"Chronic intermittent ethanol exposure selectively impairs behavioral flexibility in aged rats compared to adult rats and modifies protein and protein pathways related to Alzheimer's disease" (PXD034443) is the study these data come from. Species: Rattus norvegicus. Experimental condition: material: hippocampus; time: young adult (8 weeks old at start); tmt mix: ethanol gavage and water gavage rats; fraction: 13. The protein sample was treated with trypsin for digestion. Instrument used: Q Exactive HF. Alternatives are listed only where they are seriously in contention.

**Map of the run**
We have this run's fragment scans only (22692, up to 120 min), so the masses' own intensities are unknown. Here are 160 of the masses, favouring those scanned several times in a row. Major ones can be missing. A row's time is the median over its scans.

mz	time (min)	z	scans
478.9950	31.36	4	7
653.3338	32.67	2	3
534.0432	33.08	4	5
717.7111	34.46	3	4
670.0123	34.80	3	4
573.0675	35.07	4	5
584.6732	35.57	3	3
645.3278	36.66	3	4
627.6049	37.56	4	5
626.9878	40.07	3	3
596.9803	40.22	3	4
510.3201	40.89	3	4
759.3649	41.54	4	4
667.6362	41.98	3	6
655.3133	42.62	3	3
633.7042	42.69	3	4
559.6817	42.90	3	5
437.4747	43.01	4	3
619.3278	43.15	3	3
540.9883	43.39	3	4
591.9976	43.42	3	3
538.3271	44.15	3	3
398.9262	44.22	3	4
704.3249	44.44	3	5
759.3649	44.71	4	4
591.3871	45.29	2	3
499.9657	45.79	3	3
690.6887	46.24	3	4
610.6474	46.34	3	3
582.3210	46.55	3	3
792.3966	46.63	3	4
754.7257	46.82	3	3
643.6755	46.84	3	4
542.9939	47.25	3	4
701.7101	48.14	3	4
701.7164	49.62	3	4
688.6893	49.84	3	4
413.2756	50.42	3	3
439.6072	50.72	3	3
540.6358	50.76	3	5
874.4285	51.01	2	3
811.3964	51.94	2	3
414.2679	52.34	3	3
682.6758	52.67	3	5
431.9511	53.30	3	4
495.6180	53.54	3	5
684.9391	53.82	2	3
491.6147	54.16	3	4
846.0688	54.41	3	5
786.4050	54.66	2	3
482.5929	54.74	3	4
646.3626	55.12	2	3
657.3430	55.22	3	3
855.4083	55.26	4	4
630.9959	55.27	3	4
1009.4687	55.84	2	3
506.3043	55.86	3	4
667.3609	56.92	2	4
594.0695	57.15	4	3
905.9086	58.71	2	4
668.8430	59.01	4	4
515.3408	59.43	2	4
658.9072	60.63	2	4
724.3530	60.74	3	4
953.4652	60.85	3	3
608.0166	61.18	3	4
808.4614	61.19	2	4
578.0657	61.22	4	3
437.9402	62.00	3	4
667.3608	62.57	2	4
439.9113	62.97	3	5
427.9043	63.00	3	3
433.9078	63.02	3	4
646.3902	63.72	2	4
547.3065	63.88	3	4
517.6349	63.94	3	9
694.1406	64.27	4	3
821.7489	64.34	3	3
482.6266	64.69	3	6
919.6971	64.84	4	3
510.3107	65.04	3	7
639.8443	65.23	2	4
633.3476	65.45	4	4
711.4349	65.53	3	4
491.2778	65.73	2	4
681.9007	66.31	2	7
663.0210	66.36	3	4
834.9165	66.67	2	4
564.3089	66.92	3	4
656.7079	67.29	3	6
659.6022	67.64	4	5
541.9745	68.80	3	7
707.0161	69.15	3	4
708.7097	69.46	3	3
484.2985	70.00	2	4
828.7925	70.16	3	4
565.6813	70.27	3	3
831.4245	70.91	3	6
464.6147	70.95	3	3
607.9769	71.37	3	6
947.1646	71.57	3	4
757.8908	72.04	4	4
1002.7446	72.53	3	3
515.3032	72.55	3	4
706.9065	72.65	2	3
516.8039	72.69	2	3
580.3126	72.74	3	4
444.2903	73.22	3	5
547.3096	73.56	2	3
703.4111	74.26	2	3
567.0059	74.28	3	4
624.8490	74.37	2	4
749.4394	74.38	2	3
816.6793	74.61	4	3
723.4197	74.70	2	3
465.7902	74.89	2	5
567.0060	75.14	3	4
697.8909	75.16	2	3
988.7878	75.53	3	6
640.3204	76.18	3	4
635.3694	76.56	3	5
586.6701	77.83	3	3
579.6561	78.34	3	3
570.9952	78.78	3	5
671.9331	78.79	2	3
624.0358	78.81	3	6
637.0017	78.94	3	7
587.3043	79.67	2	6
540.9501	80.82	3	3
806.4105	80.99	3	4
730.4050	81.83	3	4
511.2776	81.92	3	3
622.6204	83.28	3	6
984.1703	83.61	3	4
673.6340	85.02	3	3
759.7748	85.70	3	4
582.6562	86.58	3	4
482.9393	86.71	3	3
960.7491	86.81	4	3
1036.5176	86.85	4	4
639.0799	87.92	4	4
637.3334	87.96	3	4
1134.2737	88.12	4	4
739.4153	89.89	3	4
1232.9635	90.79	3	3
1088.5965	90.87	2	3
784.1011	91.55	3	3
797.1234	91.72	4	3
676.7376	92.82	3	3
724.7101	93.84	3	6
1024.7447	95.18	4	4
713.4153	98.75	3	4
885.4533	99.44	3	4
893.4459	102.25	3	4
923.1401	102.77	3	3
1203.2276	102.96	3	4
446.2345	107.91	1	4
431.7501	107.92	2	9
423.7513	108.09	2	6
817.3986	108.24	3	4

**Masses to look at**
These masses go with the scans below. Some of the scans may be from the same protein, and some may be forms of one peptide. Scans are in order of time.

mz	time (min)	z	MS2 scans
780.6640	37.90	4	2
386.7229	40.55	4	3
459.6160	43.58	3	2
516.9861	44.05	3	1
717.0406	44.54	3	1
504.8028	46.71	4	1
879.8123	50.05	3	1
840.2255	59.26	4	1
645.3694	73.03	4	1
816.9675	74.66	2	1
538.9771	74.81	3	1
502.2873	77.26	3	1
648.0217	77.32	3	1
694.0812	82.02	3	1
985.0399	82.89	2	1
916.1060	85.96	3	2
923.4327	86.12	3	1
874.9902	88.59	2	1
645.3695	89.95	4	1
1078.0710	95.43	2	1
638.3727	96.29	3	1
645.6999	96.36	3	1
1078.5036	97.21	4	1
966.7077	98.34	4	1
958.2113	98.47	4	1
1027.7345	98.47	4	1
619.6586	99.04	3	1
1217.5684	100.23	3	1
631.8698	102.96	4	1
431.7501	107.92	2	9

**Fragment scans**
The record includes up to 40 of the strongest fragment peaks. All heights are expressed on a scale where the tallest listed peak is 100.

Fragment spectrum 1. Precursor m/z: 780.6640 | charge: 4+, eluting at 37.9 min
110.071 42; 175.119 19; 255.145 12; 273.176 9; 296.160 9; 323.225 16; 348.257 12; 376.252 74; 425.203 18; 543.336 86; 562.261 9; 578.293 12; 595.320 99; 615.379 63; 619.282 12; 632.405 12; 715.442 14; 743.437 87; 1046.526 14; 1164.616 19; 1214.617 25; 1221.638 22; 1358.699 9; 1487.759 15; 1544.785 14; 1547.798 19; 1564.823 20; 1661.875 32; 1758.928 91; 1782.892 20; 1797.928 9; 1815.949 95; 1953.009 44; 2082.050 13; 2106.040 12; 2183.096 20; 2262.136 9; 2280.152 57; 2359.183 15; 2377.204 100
Peak annotations:
175.119 → y1 +R
595.320 → y5
1046.526 → y10
1214.617 → y12 +PA
1564.823 → y15 +PPR
1661.875 → y16 +P
1758.928 → y17 +P
1815.949 → y18 +G
1953.009 → y19 +H
2082.050 → y20 +E
2183.096 → y21 +T
2280.152 → y22 +P
2377.204 → y23 +P
376.252 → b1 +(tmtpro)-A
615.379 → b4 +PAA
743.437 → b5 +Q
255.145 → y2-NH3
578.293 → y5-NH3
1547.798 → y15-NH3
1797.928 → y18-H2O
2262.136 → y22-H2O
2359.183 → y23-H2O
348.257 → a1
715.442 → a5
296.160 → int(PPT)
425.203 → int(PPTE)
562.261 → int(PPTEH)
619.282 → int(PPTEHG)
110.071 → imm H
Hits: {"(tmtpro)-APAAQPPTEHGPPPPRPAPGPAEPPEPR": "99%"}

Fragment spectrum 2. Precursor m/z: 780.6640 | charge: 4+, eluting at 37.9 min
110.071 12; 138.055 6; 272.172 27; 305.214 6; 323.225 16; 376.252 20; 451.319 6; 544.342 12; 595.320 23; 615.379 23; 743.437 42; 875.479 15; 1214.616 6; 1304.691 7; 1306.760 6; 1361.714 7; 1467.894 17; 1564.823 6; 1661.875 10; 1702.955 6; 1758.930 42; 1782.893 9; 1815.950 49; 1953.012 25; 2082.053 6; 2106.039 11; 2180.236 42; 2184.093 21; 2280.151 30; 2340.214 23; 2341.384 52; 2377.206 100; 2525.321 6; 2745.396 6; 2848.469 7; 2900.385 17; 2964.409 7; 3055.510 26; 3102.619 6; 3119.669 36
Same precursor as scan 1 and at about the same time. Shared peaks include scan 1's y15, y16, y17, y18, y19, y20, y22 and y23.
Peak annotations:
272.172 → y2 +PR
595.320 → y5 +PPE
1214.616 → y12
1564.823 → y15 +PPR
1661.875 → y16 +P
1758.930 → y17 +P
1815.950 → y18 +G
1953.012 → y19 +H
2082.053 → y20 +E
2280.151 → y22 +PT
2377.206 → y23 +P
376.252 → b1 +(tmtpro)-A
544.342 → b3 +PA
615.379 → b4 +A
743.437 → b5 +Q
1304.691 → b10
1361.714 → b11 +G
2525.321 → b23
2848.469 → b26 +PPE
110.071 → imm H
305.214 → intact tag
Hits: {"(tmtpro)-APAAQPPTEHGPPPPRPAPGPAEPPEPR": "99%"}

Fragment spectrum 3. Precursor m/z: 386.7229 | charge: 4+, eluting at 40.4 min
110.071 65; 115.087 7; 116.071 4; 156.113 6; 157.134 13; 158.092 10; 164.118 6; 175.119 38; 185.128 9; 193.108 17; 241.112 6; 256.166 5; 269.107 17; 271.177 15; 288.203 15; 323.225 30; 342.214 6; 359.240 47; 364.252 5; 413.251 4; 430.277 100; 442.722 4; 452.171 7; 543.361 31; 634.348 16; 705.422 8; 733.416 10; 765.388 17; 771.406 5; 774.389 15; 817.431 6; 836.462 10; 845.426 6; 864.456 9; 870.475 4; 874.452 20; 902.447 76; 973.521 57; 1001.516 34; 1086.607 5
Peak annotations:
175.119 → y1 +R
288.203 → y2 +L
359.240 → y3 +A
430.277 → y4 +A
543.361 → y5 +L
774.389 → b4
845.426 → b5 +A
902.447 → b6 +G
1001.516 → b7 +V
158.092 → y1-NH3
271.177 → y2-NH3
342.214 → y3-NH3
413.251 → y4-NH3
442.722 → b6-H2O^2
817.431 → a5
874.452 → a6
973.521 → a7
157.134 → int(LA-CO)
185.128 → int(LA)
256.166 → int(LAA)
110.071 → imm H
Hits: {"(tmtpro)-HMNSAGVLAALR": "99%"}

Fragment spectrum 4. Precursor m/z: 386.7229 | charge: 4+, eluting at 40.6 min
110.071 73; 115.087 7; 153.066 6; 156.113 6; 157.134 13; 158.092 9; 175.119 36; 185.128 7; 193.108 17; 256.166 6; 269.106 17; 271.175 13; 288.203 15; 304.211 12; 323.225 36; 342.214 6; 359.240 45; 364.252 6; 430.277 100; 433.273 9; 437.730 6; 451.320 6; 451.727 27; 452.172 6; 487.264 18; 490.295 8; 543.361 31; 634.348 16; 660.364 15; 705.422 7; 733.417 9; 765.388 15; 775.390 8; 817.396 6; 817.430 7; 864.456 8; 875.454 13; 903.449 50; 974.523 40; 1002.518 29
Same precursor as scan 3 and at about the same time. Shared peaks include that scan's y1, y2, y3, y4 and y5.
Peak annotations:
175.119 → y1 +R
288.203 → y2 +L
359.240 → y3 +A
430.277 → y4 +A
543.361 → y5 +L
451.727 → b6^2
158.092 → y1-NH3
271.175 → y2-NH3
342.214 → y3-NH3
157.134 → int(LA-CO)
185.128 → int(LA)
256.166 → int(LAA)
110.071 → imm H
Hits: {"(tmtpro)-HMNSAGVLAALR": "99%"}

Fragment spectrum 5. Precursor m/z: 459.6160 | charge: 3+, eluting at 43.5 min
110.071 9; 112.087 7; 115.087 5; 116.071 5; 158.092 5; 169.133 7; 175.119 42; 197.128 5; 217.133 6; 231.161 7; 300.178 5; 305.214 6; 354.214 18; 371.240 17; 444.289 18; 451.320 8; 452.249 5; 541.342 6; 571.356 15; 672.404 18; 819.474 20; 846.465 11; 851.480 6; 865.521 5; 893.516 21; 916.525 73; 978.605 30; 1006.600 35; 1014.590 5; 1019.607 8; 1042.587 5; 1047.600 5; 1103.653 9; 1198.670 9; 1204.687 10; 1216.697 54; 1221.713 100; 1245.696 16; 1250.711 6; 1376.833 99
Peak annotations:
175.119 → y1 +R
371.240 → y3 +PV
571.356 → y5 +SI
672.404 → y6 +T
819.474 → y7 +F
916.525 → y8 +P
231.161 → b1^2 +(tmtpro)-R
893.516 → b5
1006.600 → b6 +I
1103.653 → b7 +P
158.092 → y1-NH3
354.214 → y3-NH3
541.342 → b2-NH3
865.521 → a5
978.605 → a6
1376.833 → prec
112.087 → imm R-NH3
305.214 → intact tag
Hits: {"(tmtpro)-RPFTSIPVR": "99%"}

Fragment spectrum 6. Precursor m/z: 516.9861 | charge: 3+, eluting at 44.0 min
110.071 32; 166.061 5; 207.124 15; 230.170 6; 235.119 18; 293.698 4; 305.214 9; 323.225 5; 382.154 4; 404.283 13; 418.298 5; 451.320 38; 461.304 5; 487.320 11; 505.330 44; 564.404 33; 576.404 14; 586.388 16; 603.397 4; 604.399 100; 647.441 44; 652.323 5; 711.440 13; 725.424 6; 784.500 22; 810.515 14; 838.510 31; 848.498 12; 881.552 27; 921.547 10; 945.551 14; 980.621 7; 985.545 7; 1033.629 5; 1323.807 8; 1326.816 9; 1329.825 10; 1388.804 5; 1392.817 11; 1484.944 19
Peak annotations:
451.320 → y1 +K(tmtpro)
564.404 → y2 +I
711.440 → y3 +M(ox)
848.498 → y4 +H
945.551 → y5 +P
404.283 → b1 +(tmtpro)-V
505.330 → b2 +T
604.399 → b3 +V
838.510 → b5 +PH
985.545 → b6 +M(ox)
647.441 → y3-CH4SO
784.500 → y4-CH4SO
881.552 → y5-CH4SO
980.621 → y6-CH4SO
487.320 → b2-H2O
586.388 → b3-H2O
921.547 → b6-CH4SO
576.404 → a3
810.515 → a5
207.124 → int(PH-CO)
235.119 → int(PH)
382.154 → int(PHM(ox))
110.071 → imm H
305.214 → intact tag
Hits: {"(tmtpro)-VTVPHM(ox)IK(tmtpro)": "99%"}

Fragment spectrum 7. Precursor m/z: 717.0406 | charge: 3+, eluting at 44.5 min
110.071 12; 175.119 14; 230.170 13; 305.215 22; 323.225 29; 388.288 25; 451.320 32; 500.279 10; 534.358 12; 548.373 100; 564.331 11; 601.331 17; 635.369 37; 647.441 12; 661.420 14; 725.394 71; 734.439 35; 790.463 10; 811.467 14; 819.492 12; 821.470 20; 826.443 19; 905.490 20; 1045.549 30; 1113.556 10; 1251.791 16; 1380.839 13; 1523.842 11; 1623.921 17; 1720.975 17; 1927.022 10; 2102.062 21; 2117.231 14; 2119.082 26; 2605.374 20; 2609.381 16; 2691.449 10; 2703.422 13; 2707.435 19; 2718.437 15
Peak annotations:
175.119 → y1 +R
500.279 → y4 +PLD
725.394 → y7 +PGA
826.443 → y8 +T
1113.556 → y11 +DTA
564.331 → b3 +(tmtpro)-STA
635.369 → b4 +A
734.439 → b5 +V
821.470 → b6 +S
305.215 → intact tag
Hits: {"(tmtpro)-STAAVSSQDTATPGAPLDR": "99%"}

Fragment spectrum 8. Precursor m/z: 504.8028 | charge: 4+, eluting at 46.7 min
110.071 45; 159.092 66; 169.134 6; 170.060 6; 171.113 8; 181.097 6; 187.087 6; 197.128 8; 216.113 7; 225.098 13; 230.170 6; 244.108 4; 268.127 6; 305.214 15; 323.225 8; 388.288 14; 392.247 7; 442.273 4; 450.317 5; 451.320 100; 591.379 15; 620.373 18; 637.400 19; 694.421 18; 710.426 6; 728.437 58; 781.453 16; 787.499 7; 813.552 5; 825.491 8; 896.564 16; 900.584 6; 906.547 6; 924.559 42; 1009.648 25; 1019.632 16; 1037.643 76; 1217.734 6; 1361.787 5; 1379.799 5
Peak annotations:
451.320 → y1 +K(tmtpro)
637.400 → y2 +W
694.421 → y3 +G
781.453 → y4 +S
225.098 → b2 +HS
728.437 → b4 +AK(tmtpro)
825.491 → b5 +P
924.559 → b6 +V
1037.643 → b7 +L
1379.799 → b11
620.373 → y2-NH3
710.426 → b4-H2O
906.547 → b6-H2O
1019.632 → b7-H2O
1217.734 → b9-H2O
1361.787 → b11-H2O
896.564 → a6
1009.648 → a7
169.134 → int(PV-CO)
197.128 → int(PV)
216.113 → int(GW-CO)
244.108 → int(GW)
591.379 → int(SAK(tmtpro))
110.071 → imm H
159.092 → imm W
305.214 → intact tag
Hits: {"HSAK(tmtpro)PVLPTSGWK(tmtpro)": "99%"}

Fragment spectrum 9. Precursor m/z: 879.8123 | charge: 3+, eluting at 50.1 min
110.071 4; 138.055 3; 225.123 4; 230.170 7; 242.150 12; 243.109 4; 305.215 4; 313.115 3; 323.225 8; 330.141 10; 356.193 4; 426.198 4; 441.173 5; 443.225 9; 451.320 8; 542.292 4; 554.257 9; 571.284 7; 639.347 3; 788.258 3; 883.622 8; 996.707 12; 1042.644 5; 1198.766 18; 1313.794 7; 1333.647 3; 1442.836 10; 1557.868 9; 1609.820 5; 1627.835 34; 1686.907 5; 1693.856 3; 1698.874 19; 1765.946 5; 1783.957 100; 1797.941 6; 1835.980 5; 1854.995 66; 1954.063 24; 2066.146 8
Peak annotations:
451.320 → y1 +K(tmtpro)
883.622 → y2 +K(tmtpro)
996.707 → y3 +I
1198.766 → y5 +SD
1313.794 → y6 +D
1442.836 → y7 +E
1557.868 → y8 +D
1686.907 → y9 +E
1783.957 → y10 +P
1854.995 → y11 +A
1954.063 → y12 +V
242.150 → b2 +IQ
443.225 → b4 +SN
571.284 → b5 +Q
1765.946 → y10-H2O
225.123 → b2-NH3
426.198 → b4-NH3
554.257 → b5-NH3
243.109 → int(NQ)
330.141 → int(QSN)
356.193 → int(NQL)
305.215 → intact tag
Hits: {"IQSNQLVAPEDEDSDIK(tmtpro)K(tmtpro)": "99%"}

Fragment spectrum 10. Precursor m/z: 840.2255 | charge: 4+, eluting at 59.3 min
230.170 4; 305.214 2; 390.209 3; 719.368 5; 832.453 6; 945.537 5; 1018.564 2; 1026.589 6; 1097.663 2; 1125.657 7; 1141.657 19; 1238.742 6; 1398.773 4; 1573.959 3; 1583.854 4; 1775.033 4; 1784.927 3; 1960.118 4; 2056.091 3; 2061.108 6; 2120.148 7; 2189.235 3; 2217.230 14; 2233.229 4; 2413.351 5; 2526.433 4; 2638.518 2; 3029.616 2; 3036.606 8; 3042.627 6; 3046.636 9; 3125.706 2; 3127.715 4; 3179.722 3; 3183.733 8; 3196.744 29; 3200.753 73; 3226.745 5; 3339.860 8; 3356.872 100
Peak annotations:
390.209 → y3 +QSR
719.368 → y6 +TVE
832.453 → y7 +L
945.537 → y8 +I
1141.657 → y10 +PV
1573.959 → y11 +K(tmtpro)
1775.033 → y13 +SN
1960.118 → y15 +GQ
2120.148 → y16 +C(cam)
2233.229 → y17 +L
1026.589 → b3 +(tmtpro)-K(tmtpro)C(cam)E
1125.657 → b4 +V
1238.742 → b5 +L
1398.773 → b6 +C(cam)
1583.854 → b8 +GQ
1784.927 → b10 +SN
2217.230 → b11 +K(tmtpro)
2413.351 → b13 +PV
2526.433 → b14 +I
1097.663 → a4
2189.235 → a11
305.214 → intact tag
Hits: {"(tmtpro)-K(tmtpro)C(cam)EVLC(cam)GQSNK(tmtpro)PVILTVEQSR": "99%"}

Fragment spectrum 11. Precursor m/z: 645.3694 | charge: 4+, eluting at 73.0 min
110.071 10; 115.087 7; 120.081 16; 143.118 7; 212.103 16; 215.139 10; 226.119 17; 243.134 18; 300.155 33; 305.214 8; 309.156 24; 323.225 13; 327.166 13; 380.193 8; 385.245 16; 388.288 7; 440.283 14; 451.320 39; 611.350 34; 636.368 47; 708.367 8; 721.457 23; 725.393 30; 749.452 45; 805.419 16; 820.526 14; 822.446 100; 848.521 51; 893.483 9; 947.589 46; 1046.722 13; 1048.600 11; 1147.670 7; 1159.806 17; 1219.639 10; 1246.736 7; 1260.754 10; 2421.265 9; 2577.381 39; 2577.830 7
Peak annotations:
451.320 → y1 +K(tmtpro)
611.350 → y2 +C(cam)
725.393 → y3 +N
822.446 → y4 +P
893.483 → y5 +A
1219.639 → y8 +PQT
1048.600 → b7
1260.754 → b9 +IV
708.367 → y3-NH3
805.419 → y4-NH3
300.155 → int(EGI)
309.156 → int(PQT-H2O)
327.166 → int(PQT)
305.214 → intact tag
Hits: {"(tmtpro)-LEGIPAYIVVPQTAPNC(cam)K(tmtpro)": "90%"}

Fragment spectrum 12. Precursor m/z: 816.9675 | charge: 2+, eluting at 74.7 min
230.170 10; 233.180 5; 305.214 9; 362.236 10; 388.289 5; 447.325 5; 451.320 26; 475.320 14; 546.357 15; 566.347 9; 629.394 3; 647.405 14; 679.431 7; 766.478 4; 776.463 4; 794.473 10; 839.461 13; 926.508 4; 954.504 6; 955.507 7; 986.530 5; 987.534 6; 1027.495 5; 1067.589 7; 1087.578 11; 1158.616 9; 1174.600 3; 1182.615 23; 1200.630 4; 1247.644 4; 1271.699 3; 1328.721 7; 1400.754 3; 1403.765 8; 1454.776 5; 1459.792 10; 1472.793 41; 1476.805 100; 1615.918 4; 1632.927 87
Peak annotations:
451.320 → y1 +K(tmtpro)
566.347 → y2 +D
679.431 → y3 +L
839.461 → y4 +C(cam)
986.530 → y5 +F
1087.578 → y6 +T
1158.616 → y7 +A
1271.699 → y8 +L
362.236 → b1 +(tmtpro)-G
475.320 → b2 +L
546.357 → b3 +A
647.405 → b4 +T
794.473 → b5 +F
954.504 → b6 +C(cam)
1067.589 → b7 +L
1182.615 → b8 +D
629.394 → b4-H2O
776.463 → b5-H2O
447.325 → a2
766.478 → a5
926.508 → a6
1632.927 → prec
305.214 → intact tag
955.507 → b6 isotope
987.534 → y5 isotope
Hits: {"(tmtpro)-GLATFC(cam)LDK(tmtpro)": "99%"}

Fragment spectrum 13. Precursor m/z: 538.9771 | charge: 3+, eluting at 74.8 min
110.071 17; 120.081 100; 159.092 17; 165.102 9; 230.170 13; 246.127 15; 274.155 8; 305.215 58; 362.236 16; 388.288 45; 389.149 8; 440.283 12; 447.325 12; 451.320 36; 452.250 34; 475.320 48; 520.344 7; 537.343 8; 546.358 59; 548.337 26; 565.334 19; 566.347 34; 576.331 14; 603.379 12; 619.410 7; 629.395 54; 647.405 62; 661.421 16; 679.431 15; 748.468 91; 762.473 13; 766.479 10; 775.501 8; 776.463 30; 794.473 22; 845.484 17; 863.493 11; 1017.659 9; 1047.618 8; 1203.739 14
Compared with scan 12, the neutral mass is about 18.01 Da lighter. Recurring here: that scan's b1, b2, b3, b4, b5 and y1. Moved by the same mass: scan 12's y2 to 548.337, y3 to 661.421.
Peak annotations:
451.320 → y1 +K(tmtpro)
548.337 → y2 +D(-h2o)
661.421 → y3 +L
362.236 → b1 +(tmtpro)-G
475.320 → b2 +L
546.358 → b3 +A
647.405 → b4 +T
794.473 → b5 +F
629.395 → b4-H2O
776.463 → b5-H2O
447.325 → a2
619.410 → a4
766.479 → a5
120.081 → imm F
305.215 → intact tag
Hits: {"(tmtpro)-GLATFC(cam)LD(-h2o)K(tmtpro)": "80%"}

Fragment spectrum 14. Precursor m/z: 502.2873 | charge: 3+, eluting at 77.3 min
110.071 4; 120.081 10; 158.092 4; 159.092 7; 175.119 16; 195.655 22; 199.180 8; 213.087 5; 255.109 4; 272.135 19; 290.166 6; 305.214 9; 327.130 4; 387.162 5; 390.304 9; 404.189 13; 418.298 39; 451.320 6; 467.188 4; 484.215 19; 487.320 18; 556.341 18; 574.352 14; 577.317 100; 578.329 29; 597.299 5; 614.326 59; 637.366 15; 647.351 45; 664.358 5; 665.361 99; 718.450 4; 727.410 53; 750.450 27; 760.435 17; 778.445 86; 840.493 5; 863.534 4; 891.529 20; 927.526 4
Peak annotations:
175.119 → y1 +R
404.189 → y3 +DN
614.326 → y5 +LP
727.410 → y6 +I
840.493 → y7 +L
927.526 → y8 +S
418.298 → b1 +(tmtpro)-I
578.329 → b2 +C(cam)
665.361 → b3 +S
778.445 → b4 +L
891.529 → b5 +I
158.092 → y1-NH3
272.135 → y2-NH3
387.162 → y3-NH3
484.215 → y4-NH3
597.299 → y5-NH3
647.351 → b3-H2O
760.435 → b4-H2O
390.304 → a1
637.366 → a3
750.450 → a4
863.534 → a5
213.087 → int(PD)
327.130 → int(PDN)
305.214 → intact tag
Hits: {"(tmtpro)-IC(cam)SLILPDNR": "99%"}

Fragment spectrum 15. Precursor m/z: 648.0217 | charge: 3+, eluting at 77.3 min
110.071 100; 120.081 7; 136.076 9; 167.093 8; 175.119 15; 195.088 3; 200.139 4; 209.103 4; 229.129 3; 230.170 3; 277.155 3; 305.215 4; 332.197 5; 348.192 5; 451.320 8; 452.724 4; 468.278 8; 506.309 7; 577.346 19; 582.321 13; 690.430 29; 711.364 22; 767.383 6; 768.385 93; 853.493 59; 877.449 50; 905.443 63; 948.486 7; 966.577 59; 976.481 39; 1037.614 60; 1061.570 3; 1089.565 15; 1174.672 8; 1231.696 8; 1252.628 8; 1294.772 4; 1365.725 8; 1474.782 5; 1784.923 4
Peak annotations:
175.119 → y1 +R
506.309 → y4 +FLA
577.346 → y5 +A
690.430 → y6 +L
853.493 → y7 +Y
966.577 → y8 +L
1037.614 → y9 +A
1174.672 → y10 +H
1231.696 → y11 +G
1474.782 → y13 +NE
468.278 → b1 +(tmtpro)-Y
582.321 → b2 +N
711.364 → b3 +E
768.385 → b4 +G
905.443 → b5 +H
976.481 → b6 +A
1089.565 → b7 +L
1252.628 → b8 +Y
1365.725 → b9 +L
229.129 → y2-NH3
877.449 → a5
948.486 → a6
1061.570 → a7
167.093 → int(GH-CO)
195.088 → int(GH)
209.103 → int(HA)
277.155 → int(LY)
332.197 → int(LAF)
348.192 → int(ALY)
110.071 → imm H
120.081 → imm F
136.076 → imm Y
305.215 → intact tag
Hits: {"(tmtpro)-YNEGHALYLAFLAR": "99%"}

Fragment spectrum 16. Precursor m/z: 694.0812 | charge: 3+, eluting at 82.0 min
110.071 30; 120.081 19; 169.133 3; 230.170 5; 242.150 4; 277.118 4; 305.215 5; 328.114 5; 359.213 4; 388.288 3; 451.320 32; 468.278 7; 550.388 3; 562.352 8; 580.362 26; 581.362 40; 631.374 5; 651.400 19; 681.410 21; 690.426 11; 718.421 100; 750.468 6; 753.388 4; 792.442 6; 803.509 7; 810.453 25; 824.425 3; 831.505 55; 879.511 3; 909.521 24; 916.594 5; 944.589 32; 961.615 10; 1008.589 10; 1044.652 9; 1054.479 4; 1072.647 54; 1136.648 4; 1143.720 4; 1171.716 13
Peak annotations:
451.320 → y1 +K(tmtpro)
580.362 → y2 +E
681.410 → y3 +T
810.453 → y4 +E
909.521 → y5 +V
1008.589 → y6 +V
1136.648 → y7 +Q
468.278 → b1 +(tmtpro)-Y
581.362 → b2 +L
718.421 → b3 +H
831.505 → b4 +L
944.589 → b5 +L
1072.647 → b6 +Q
1171.716 → b7 +V
562.352 → y2-H2O
792.442 → y4-H2O
690.426 → a3
803.509 → a4
916.594 → a5
1044.652 → a6
1143.720 → a7
242.150 → int(LQ)
110.071 → imm H
305.215 → intact tag
Hits: {"(tmtpro)-YLHLLQVVETEK(tmtpro)": "99%"}

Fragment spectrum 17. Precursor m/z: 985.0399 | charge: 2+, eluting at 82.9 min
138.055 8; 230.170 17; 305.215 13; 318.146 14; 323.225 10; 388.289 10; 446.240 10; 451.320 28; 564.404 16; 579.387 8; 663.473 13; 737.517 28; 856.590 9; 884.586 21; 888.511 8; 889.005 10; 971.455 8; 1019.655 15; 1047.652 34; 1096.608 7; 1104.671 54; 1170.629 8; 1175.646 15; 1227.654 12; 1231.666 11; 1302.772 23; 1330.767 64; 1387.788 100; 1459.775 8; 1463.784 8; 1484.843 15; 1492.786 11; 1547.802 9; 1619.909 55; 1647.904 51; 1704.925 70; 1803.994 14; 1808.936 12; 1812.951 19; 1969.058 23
Peak annotations:
737.517 → b1 +(tmtpro)-K(tmtpro)
884.586 → b2 +F
1047.652 → b3 +Y
1104.671 → b4 +G
1330.767 → b6 +PE
1387.788 → b7 +G
1484.843 → b8 +P
1647.904 → b9 +Y
1704.925 → b10 +G
1803.994 → b11 +V
856.590 → a2
1019.655 → a3
1302.772 → a6
1619.909 → a9
318.146 → int(YGP)
305.215 → intact tag
Hits: {"(tmtpro)-K(tmtpro)FYGPEGPYGVF": "99%"}

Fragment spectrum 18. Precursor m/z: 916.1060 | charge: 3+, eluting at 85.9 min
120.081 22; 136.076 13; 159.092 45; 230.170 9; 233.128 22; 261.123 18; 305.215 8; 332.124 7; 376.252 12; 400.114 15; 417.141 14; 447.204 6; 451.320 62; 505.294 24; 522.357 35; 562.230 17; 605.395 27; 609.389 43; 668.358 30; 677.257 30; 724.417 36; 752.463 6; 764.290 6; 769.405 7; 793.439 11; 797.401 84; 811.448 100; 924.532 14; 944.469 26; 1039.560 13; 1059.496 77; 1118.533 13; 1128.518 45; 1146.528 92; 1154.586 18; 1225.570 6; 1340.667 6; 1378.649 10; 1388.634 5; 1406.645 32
Peak annotations:
451.320 → y1 +K(tmtpro)
522.357 → y2 +A
609.389 → y3 +S
724.417 → y4 +D
811.448 → y5 +S
924.532 → y6 +I
1039.560 → y7 +D
1154.586 → y8 +D
1340.667 → y9 +W
376.252 → b1 +(tmtpro)-A
505.294 → b2 +E
668.358 → b3 +Y
797.401 → b4 +E
944.469 → b5 +F
1059.496 → b6 +D
1146.528 → b7 +S
1406.645 → b9 +PY
793.439 → y5-H2O
1128.518 → b7-H2O
1225.570 → b8-H2O
1388.634 → b9-H2O
769.405 → a4
1118.533 → a7
1378.649 → a9
233.128 → int(PY-CO)
261.123 → int(PY)
417.141 → int(WDD)
447.204 → int(PYW)
562.230 → int(PYWD)
677.257 → int(PYWDD)
120.081 → imm F
136.076 → imm Y
159.092 → imm W
305.215 → intact tag
Hits: {"(tmtpro)-AEYEFDSPYWDDISDSAK(tmtpro)": "99%"}

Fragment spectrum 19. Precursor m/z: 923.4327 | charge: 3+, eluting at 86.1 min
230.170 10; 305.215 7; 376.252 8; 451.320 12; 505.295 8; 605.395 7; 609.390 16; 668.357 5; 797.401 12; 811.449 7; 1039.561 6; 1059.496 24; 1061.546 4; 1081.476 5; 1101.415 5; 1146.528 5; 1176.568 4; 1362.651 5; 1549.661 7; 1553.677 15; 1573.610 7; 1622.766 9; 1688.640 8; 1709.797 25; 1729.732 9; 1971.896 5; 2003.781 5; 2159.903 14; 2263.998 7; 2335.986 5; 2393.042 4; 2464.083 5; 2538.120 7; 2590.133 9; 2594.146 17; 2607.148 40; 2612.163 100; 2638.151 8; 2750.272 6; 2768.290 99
Compared with scan 18, the neutral mass is about 21.98 Da heavier. The peaks in common include that scan's b3, b4, b6, b7, y1, y3, y5 and y7. Moved by the same mass: that scan's y8 to 1176.568, y9 to 1362.651.
Peak annotations:
451.320 → y1 +K(tmtpro)
609.390 → y3 +SA
811.449 → y5 +SD
1039.561 → y7 +DI
1176.568 → y8 +D(na)
1362.651 → y9 +W
1622.766 → y11 +PY
1709.797 → y12 +S
1971.896 → y14 +FD
2263.998 → y16 +YE
2393.042 → y17 +E
376.252 → b1 +(tmtpro)-A
505.295 → b2 +E
668.357 → b3 +Y
797.401 → b4 +E
1059.496 → b6 +FD
1146.528 → b7 +S
1729.732 → b11
2159.903 → b15
2768.290 → prec
305.215 → intact tag
Hits: {"(tmtpro)-AEYEFDSPYWDDISDSAK(tmtpro) + a sodium ion in place of a proton (+21.982 Da) (site open)": "90%"}

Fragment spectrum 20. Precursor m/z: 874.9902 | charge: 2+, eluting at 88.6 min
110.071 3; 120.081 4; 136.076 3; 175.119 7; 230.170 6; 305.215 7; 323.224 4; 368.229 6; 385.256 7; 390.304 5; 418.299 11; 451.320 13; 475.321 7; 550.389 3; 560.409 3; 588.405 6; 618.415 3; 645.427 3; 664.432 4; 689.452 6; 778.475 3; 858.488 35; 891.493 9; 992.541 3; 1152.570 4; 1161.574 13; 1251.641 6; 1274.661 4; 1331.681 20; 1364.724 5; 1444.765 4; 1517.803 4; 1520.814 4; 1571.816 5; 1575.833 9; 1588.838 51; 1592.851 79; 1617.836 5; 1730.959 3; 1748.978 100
Peak annotations:
175.119 → y1 +R
385.256 → y3 +PL
858.488 → y7
1161.574 → y10 +GMD
1274.661 → y11 +I
1331.681 → y12 +G
418.299 → b1 +(tmtpro)-L
475.321 → b2 +G
588.405 → b3 +I
645.427 → b4 +G
891.493 → b6 +MD
992.541 → b7 +T
1152.570 → b8 +C(cam)
1251.641 → b9 +V
1364.724 → b10 +I
368.229 → y3-NH3
390.304 → a1
560.409 → a3
1748.978 → prec
305.215 → intact tag
Hits: {"(tmtpro)-LGIGMDTC(cam)VIPLR": "99%"}

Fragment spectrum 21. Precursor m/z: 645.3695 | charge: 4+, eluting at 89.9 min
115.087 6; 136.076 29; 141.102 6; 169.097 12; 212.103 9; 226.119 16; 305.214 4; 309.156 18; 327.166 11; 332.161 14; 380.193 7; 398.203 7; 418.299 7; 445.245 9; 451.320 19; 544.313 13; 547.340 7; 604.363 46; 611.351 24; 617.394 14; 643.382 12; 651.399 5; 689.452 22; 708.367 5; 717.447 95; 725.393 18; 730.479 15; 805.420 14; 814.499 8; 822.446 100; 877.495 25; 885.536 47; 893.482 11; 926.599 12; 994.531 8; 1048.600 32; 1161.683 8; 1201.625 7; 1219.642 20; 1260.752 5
Same precursor as scan 11, but 17 min later. The peaks in common include that scan's b7, b9, y1, y2, y3, y4, y5 and y8.
Peak annotations:
451.320 → y1 +K(tmtpro)
611.351 → y2 +C(cam)
725.393 → y3 +N
822.446 → y4 +P
893.482 → y5 +A
994.531 → y6 +T
1219.642 → y8 +PQ
418.299 → b1 +(tmtpro)-L
547.340 → b2 +E
604.363 → b3 +G
717.447 → b4 +I
814.499 → b5 +P
885.536 → b6 +A
1048.600 → b7 +Y
1161.683 → b8 +I
1260.752 → b9 +V
708.367 → y3-NH3
805.420 → y4-NH3
1201.625 → y8-H2O
689.452 → a4
141.102 → int(PA-CO)
169.097 → int(PA)
212.103 → int(PN)
226.119 → int(PQ)
309.156 → int(PQT-H2O)
327.166 → int(PQT)
332.161 → int(PAY)
398.203 → int(PQTA)
445.245 → int(IPAY)
544.313 → int(PAYIV)
643.382 → int(PAYIVV)
136.076 → imm Y
305.214 → intact tag
Hits: {"(tmtpro)-LEGIPAYIVVPQTAPNC(cam)K(tmtpro)": "99%"}
Looks chimeric with: (tmtpro)-AVAALLTIPEAEK(tmtpro), 3+, precursor 645.40. Ions: b4 617.394, y3 651.399, b5 730.479, y5 877.495

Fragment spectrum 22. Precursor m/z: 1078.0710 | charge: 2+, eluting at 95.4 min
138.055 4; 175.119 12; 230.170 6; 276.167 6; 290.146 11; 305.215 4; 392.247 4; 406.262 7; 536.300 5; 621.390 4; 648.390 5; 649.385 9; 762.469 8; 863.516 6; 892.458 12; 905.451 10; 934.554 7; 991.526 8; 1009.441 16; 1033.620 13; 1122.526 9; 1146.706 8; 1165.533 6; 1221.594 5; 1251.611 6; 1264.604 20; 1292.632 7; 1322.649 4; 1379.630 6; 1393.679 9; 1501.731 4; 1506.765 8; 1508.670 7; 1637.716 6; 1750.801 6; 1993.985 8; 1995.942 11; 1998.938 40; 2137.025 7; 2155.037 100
Peak annotations:
175.119 → y1 +R
290.146 → y2 +D
1009.441 → y8
1122.526 → y9 +L
1221.594 → y10 +V
1292.632 → y11 +A
1393.679 → y12 +T
1506.765 → y13 +L
392.247 → b1 +(tmtpro)-S
536.300 → b3 +SG
649.385 → b4 +I
762.469 → b5 +L
863.516 → b6 +T
934.554 → b7 +A
1033.620 → b8 +V
1146.706 → b9 +L
621.390 → a4
305.215 → intact tag
Hits: {"(tmtpro)-SSGILTAVLPC(cam)LAYDDR": "99%"}

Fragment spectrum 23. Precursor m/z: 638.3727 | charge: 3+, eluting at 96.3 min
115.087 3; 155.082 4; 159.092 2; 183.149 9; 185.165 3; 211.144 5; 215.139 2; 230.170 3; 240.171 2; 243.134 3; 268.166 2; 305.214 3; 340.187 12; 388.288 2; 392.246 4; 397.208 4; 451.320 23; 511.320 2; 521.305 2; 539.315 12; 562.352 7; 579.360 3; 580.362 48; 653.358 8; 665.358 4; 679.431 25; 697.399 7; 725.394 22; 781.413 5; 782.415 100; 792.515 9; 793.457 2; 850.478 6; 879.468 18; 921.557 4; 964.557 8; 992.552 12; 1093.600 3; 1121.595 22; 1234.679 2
Peak annotations:
451.320 → y1 +K(tmtpro)
580.362 → y2 +E
679.431 → y3 +V
792.515 → y4 +L
921.557 → y5 +E
392.246 → b1 +(tmtpro)-S
539.315 → b2 +F
725.394 → b3 +W
782.415 → b4 +G
879.468 → b5 +P
992.552 → b6 +L
1121.595 → b7 +E
1234.679 → b8 +L
562.352 → y2-H2O
521.305 → b2-H2O
511.320 → a2
697.399 → a3
964.557 → a6
1093.600 → a7
155.082 → int(GP)
183.149 → int(PL-CO)
211.144 → int(PL)
215.139 → int(LE-CO)
243.134 → int(LE)
268.166 → int(GPL)
340.187 → int(PLE)
397.208 → int(GPLE)
159.092 → imm W
305.214 → intact tag
Hits: {"(tmtpro)-SFWGPLELVEK(tmtpro)": "99%"}

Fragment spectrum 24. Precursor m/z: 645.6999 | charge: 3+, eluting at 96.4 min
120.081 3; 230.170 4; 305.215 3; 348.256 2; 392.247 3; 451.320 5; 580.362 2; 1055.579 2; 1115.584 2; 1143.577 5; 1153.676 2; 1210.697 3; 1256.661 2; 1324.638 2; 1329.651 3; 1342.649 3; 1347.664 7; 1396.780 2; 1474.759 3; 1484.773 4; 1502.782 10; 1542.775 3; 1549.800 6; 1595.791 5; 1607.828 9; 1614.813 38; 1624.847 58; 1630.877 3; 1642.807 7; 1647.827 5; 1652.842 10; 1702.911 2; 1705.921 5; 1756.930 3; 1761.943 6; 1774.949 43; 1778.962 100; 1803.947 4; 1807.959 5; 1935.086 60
Peak annotations:
451.320 → y1 +K(tmtpro)
580.362 → y2 +E
1153.676 → y7
1210.697 → y8 +G
1396.780 → y9 +W
392.247 → b1 +(tmtpro)-S
1143.577 → b7
1256.661 → b8 +L
1484.773 → b10 +VE
1115.584 → a7
1935.086 → prec
120.081 → imm F
305.215 → intact tag
Hits: {"(tmtpro)-SFWGPLELVEK(tmtpro), carrying a sodium ion in place of a proton (+21.982 Da) at an undetermined site": "40%"}

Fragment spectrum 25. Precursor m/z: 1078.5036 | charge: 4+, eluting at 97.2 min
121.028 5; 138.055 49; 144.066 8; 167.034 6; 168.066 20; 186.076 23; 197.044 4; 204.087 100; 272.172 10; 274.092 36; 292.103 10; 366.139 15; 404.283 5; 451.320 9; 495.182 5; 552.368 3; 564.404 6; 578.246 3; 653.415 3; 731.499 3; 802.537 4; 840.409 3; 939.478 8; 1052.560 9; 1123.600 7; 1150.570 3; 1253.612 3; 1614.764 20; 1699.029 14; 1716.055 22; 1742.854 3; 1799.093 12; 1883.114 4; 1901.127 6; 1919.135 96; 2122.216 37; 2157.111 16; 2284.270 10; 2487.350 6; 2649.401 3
Peak annotations:
451.320 → y1 +K(tmtpro)
552.368 → y2 +T
653.415 → y3 +T
404.283 → b1 +(tmtpro)-V
731.499 → b4 +LTL
802.537 → b5 +A
138.055 → HexNAc fragment
144.066 → HexNAc fragment
168.066 → HexNAc-2H2O
186.076 → HexNAc-H2O
204.087 → HexNAc
274.092 → NeuAc-H2O
292.103 → NeuAc
366.139 → HexHexNAc
1716.055 → Y0
1919.135 → Y1
2122.216 → Y2
2284.270 → Y3
Hits: {"(tmtpro)-VLTLAN(HexNAc6Hex4Fuc1NeuAc2)FTTK(tmtpro)": "90%"}

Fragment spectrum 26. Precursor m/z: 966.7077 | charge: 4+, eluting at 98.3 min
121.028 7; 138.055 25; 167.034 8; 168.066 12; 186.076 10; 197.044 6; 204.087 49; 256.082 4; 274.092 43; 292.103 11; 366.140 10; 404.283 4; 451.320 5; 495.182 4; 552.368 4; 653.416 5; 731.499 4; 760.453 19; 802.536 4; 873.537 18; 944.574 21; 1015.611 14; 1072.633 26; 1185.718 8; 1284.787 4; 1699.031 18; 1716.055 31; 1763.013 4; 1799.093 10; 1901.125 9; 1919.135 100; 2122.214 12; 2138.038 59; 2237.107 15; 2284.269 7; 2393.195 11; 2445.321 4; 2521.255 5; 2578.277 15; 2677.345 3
Peak annotations:
451.320 → y1 +K(tmtpro)
552.368 → y2 +T
653.416 → y3 +T
404.283 → b1 +(tmtpro)-V
731.499 → b4 +LTL
802.536 → b5 +A
138.055 → HexNAc fragment
168.066 → HexNAc-2H2O
186.076 → HexNAc-H2O
204.087 → HexNAc
274.092 → NeuAc-H2O
292.103 → NeuAc
366.140 → HexHexNAc
1716.055 → Y0
1919.135 → Y1
2122.214 → Y2
2284.269 → Y3
Hits: {"(tmtpro)-VLTLAN(HexNAc3Hex5Fuc1NeuAc2)FTTK(tmtpro)": "90%"}

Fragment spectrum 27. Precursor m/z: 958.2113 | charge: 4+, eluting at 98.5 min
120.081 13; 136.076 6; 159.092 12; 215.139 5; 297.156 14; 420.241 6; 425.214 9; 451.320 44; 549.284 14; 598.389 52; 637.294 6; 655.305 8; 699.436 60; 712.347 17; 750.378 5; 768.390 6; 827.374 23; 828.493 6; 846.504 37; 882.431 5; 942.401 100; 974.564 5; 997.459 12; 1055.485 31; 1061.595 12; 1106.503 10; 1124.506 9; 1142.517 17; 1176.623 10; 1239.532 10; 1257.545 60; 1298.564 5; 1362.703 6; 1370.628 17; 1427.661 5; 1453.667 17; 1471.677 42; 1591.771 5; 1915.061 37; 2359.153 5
Peak annotations:
451.320 → y1 +K(tmtpro)
598.389 → y2 +F
699.436 → y3 +T
846.504 → y4 +F
974.564 → y5 +Q
1061.595 → y6 +S
1176.623 → y7 +D
1362.703 → y8 +W
1591.771 → y10 +ND
2359.153 → y17
420.241 → b1 +(tmtpro)-D
549.284 → b2 +E
712.347 → b3 +Y
827.374 → b4 +D
942.401 → b5 +D
1055.485 → b6 +L
1142.517 → b7 +S
1257.545 → b8 +D
1370.628 → b9 +L
1471.677 → b10 +T
828.493 → y4-H2O
1124.506 → b7-H2O
1239.532 → b8-H2O
1453.667 → b10-H2O
215.139 → int(LT)
297.156 → int(PAQ)
425.214 → int(PAQQ)
655.305 → int(PAQQET)
120.081 → imm F
136.076 → imm Y
159.092 → imm W
Hits: {"(tmtpro)-DEYDDLSDLTPAQQETLNDWDSQFTFK(tmtpro)": "99%"}

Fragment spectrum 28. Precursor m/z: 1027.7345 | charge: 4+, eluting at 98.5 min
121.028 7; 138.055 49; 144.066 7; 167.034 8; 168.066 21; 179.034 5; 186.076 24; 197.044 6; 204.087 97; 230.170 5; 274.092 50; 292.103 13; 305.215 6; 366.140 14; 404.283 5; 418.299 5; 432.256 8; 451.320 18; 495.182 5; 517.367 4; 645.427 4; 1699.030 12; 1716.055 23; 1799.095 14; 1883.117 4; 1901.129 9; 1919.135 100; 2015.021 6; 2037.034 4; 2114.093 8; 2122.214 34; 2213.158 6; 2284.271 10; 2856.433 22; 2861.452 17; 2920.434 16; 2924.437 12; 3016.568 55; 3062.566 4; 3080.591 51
Peak annotations:
451.320 → y1 +K(tmtpro)
404.283 → b1 +(tmtpro)-V
517.367 → b2 +L
138.055 → HexNAc fragment
144.066 → HexNAc fragment
168.066 → HexNAc-2H2O
186.076 → HexNAc-H2O
204.087 → HexNAc
274.092 → NeuAc-H2O
292.103 → NeuAc
366.140 → HexHexNAc
1716.055 → Y0
1919.135 → Y1
2122.214 → Y2
2284.271 → Y3
305.215 → intact tag
Hits: {"(tmtpro)-VLTLAN(HexNAc5Hex4Fuc1NeuAc2)FTTK(tmtpro)": "90%"}

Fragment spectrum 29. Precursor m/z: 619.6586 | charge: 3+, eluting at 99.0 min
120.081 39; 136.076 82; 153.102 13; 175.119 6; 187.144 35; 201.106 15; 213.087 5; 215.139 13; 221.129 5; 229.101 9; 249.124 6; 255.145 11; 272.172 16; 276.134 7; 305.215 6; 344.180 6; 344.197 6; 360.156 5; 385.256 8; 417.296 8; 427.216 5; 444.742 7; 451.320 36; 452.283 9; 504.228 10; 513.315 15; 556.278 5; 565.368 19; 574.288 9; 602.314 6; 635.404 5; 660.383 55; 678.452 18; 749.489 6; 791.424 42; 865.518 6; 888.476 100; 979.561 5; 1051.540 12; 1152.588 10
Peak annotations:
175.119 → y1 +R
272.172 → y2 +P
385.256 → y3 +I
513.315 → y4 +Q
660.383 → y5 +F
791.424 → y6 +M
888.476 → y7 +P
444.742 → y7^2
1051.540 → y8 +Y
1152.588 → y9 +T
215.139 → b2 +TL
344.180 → b3 +E
255.145 → y2-NH3
427.216 → b4-H2O
574.288 → b5-H2O
187.144 → a2
201.106 → int(PM-CO)
221.129 → int(TF-CO)
229.101 → int(PM)
249.124 → int(TF)
276.134 → int(FQ)
504.228 → int(PMFQ)
120.081 → imm F
136.076 → imm Y
Hits: {"TLETFLTYPMFQIPR": "99%"}

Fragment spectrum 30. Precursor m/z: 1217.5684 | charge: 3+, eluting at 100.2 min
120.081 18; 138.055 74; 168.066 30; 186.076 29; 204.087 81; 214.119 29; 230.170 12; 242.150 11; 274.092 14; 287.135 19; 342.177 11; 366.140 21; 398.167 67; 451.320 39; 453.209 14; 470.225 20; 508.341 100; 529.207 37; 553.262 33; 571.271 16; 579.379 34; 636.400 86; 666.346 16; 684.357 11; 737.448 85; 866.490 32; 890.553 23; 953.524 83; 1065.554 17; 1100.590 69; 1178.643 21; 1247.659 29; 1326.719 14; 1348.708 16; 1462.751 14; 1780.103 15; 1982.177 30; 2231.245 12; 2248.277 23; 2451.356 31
Peak annotations: no ion series assigned
Hits: unidentified

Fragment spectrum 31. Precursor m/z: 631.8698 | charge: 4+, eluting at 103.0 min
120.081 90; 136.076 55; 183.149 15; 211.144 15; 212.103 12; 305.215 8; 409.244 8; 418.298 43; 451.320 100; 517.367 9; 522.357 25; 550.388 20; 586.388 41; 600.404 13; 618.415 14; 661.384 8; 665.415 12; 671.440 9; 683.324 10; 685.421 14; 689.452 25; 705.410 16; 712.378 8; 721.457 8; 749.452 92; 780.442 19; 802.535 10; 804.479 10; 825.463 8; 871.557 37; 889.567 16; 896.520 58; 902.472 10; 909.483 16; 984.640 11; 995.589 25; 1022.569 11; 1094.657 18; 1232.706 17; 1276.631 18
Peak annotations:
451.320 → y1 +K(tmtpro)
550.388 → y2 +V
665.415 → y3 +D
780.442 → y4 +D
909.483 → y5 +E
1022.569 → y6 +L
1232.706 → y8 +PL
418.298 → b1 +(tmtpro)-L
586.388 → b3 +PA
749.452 → b4 +Y
896.520 → b5 +F
995.589 → b6 +V
1094.657 → b7 +V
721.457 → a4
183.149 → int(PL-CO)
211.144 → int(PL)
409.244 → int(PTPL)
683.324 → int(PLLEDD)
120.081 → imm F
136.076 → imm Y
305.215 → intact tag
Hits: {"(tmtpro)-LPAYFVVPTPLLEDDVK(tmtpro)": "99%"}

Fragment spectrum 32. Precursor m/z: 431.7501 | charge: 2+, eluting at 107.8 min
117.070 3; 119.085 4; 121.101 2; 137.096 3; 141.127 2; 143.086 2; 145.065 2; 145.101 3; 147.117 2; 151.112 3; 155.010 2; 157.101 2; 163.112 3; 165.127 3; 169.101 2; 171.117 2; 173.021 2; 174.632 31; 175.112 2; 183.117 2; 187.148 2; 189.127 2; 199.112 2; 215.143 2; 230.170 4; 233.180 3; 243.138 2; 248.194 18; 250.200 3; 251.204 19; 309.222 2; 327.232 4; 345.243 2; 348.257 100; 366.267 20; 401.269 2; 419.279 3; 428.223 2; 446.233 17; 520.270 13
Peak annotations: no ion series assigned
Hits: unassigned

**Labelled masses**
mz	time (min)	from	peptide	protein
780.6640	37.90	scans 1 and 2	(tmtpro)-APAAQPPTEHGPPPPRPAPGPAEPPEPR	a variant or close relative of Rims1
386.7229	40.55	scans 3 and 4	(tmtpro)-HMNSAGVLAALR	Bpnt1
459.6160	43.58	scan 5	(tmtpro)-RPFTSIPVR	Rasgrf2
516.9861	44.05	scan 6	(tmtpro)-VTVPHM(ox)IK(tmtpro)	Rasgrf2
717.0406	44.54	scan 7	(tmtpro)-STAAVSSQDTATPGAPLDR	a variant or close relative of Rims1
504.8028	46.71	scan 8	HSAK(tmtpro)PVLPTSGWK(tmtpro)	Mtmr12
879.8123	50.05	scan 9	IQSNQLVAPEDEDSDIK(tmtpro)K(tmtpro)	Rasgrf1
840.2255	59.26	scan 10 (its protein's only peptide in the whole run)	(tmtpro)-K(tmtpro)C(cam)EVLC(cam)GQSNK(tmtpro)PVILTVEQSR	Tm9sf4 (rests on one peptide)
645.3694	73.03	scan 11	(tmtpro)-LEGIPAYIVVPQTAPNC(cam)K(tmtpro)	Srr
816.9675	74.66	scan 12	(tmtpro)-GLATFC(cam)LDK(tmtpro)	Pgrmc1 (or a close relative)
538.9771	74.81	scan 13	(tmtpro)-GLATFC(cam)LD(-h2o)K(tmtpro) (uncertain)	Pgrmc1 (or a close relative), if the peptide is right
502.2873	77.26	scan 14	(tmtpro)-IC(cam)SLILPDNR	Ipo4
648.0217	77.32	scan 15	(tmtpro)-YNEGHALYLAFLAR	Rasgrf2
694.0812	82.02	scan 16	(tmtpro)-YLHLLQVVETEK(tmtpro)	Rasgrf1
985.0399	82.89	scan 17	(tmtpro)-K(tmtpro)FYGPEGPYGVF	Pgrmc1
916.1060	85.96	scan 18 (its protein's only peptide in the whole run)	(tmtpro)-AEYEFDSPYWDDISDSAK(tmtpro)	Camk1d (rests on one peptide)
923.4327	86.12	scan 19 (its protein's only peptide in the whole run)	(tmtpro)-AEYEFDSPYWDDISDSAK(tmtpro) with a sodium ion in place of a proton (+21.982 Da); the site is not settled	Camk1d (rests on one peptide)
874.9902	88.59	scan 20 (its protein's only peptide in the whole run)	(tmtpro)-LGIGMDTC(cam)VIPLR	Sephs1 (rests on one peptide)
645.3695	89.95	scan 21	(tmtpro)-LEGIPAYIVVPQTAPNC(cam)K(tmtpro)	Srr
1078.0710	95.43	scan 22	(tmtpro)-SSGILTAVLPC(cam)LAYDDR	Vac14
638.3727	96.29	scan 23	(tmtpro)-SFWGPLELVEK(tmtpro)	Rufy3
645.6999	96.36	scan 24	(tmtpro)-SFWGPLELVEK(tmtpro) with a sodium ion in place of a proton (+21.982 Da); the site is not settled (only a guess)	Rufy3, if the peptide is right
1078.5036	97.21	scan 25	(tmtpro)-VLTLAN(HexNAc6Hex4Fuc1NeuAc2)FTTK(tmtpro)	Thy1
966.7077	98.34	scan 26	(tmtpro)-VLTLAN(HexNAc3Hex5Fuc1NeuAc2)FTTK(tmtpro)	Thy1
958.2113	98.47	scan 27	(tmtpro)-DEYDDLSDLTPAQQETLNDWDSQFTFK(tmtpro)	Pgrmc1
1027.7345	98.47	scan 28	(tmtpro)-VLTLAN(HexNAc5Hex4Fuc1NeuAc2)FTTK(tmtpro)	Thy1
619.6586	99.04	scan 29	TLETFLTYPMFQIPR	Rasgrf1
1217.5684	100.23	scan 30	no label	-
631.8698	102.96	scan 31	(tmtpro)-LPAYFVVPTPLLEDDVK(tmtpro)	Mtmr12
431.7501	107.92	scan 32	no label	-

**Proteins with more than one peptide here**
- Scans 1, 2 and 7: 2 peptides of Regulating synaptic membrane exocytosis protein 1 (Rims1, Q9JIR4) or of its close relatives.
- Scans 5, 6 and 15: 3 peptides of Ras-specific guanine nucleotide-releasing factor 2 (Rasgrf2, Q99JE4). These scans cover residues 7-20, 606-613 and 688-696 of its 1190 residues.
- Scans 8 and 31: 2 peptides of Myotubularin-related protein 12 (Mtmr12, Q5FVM6). These scans cover residues 240-256 and 715-727 of its 748 residues.
- Scans 9, 16 and 29: 3 peptides of Ras-specific guanine nucleotide-releasing factor 1 (Rasgrf1, P28818). These scans cover residues 143-154, 188-205 and 373-387 of its 1244 residues.
- Scans 12, 17 and 27: 3 peptides of Membrane-associated progesterone receptor component 1 (Pgrmc1, P70580). These scans cover residues 105-116, 124-132 and 137-163 of its 195 residues. 1 of the peptides could also come from a close relative. Scan 13 may belong here too.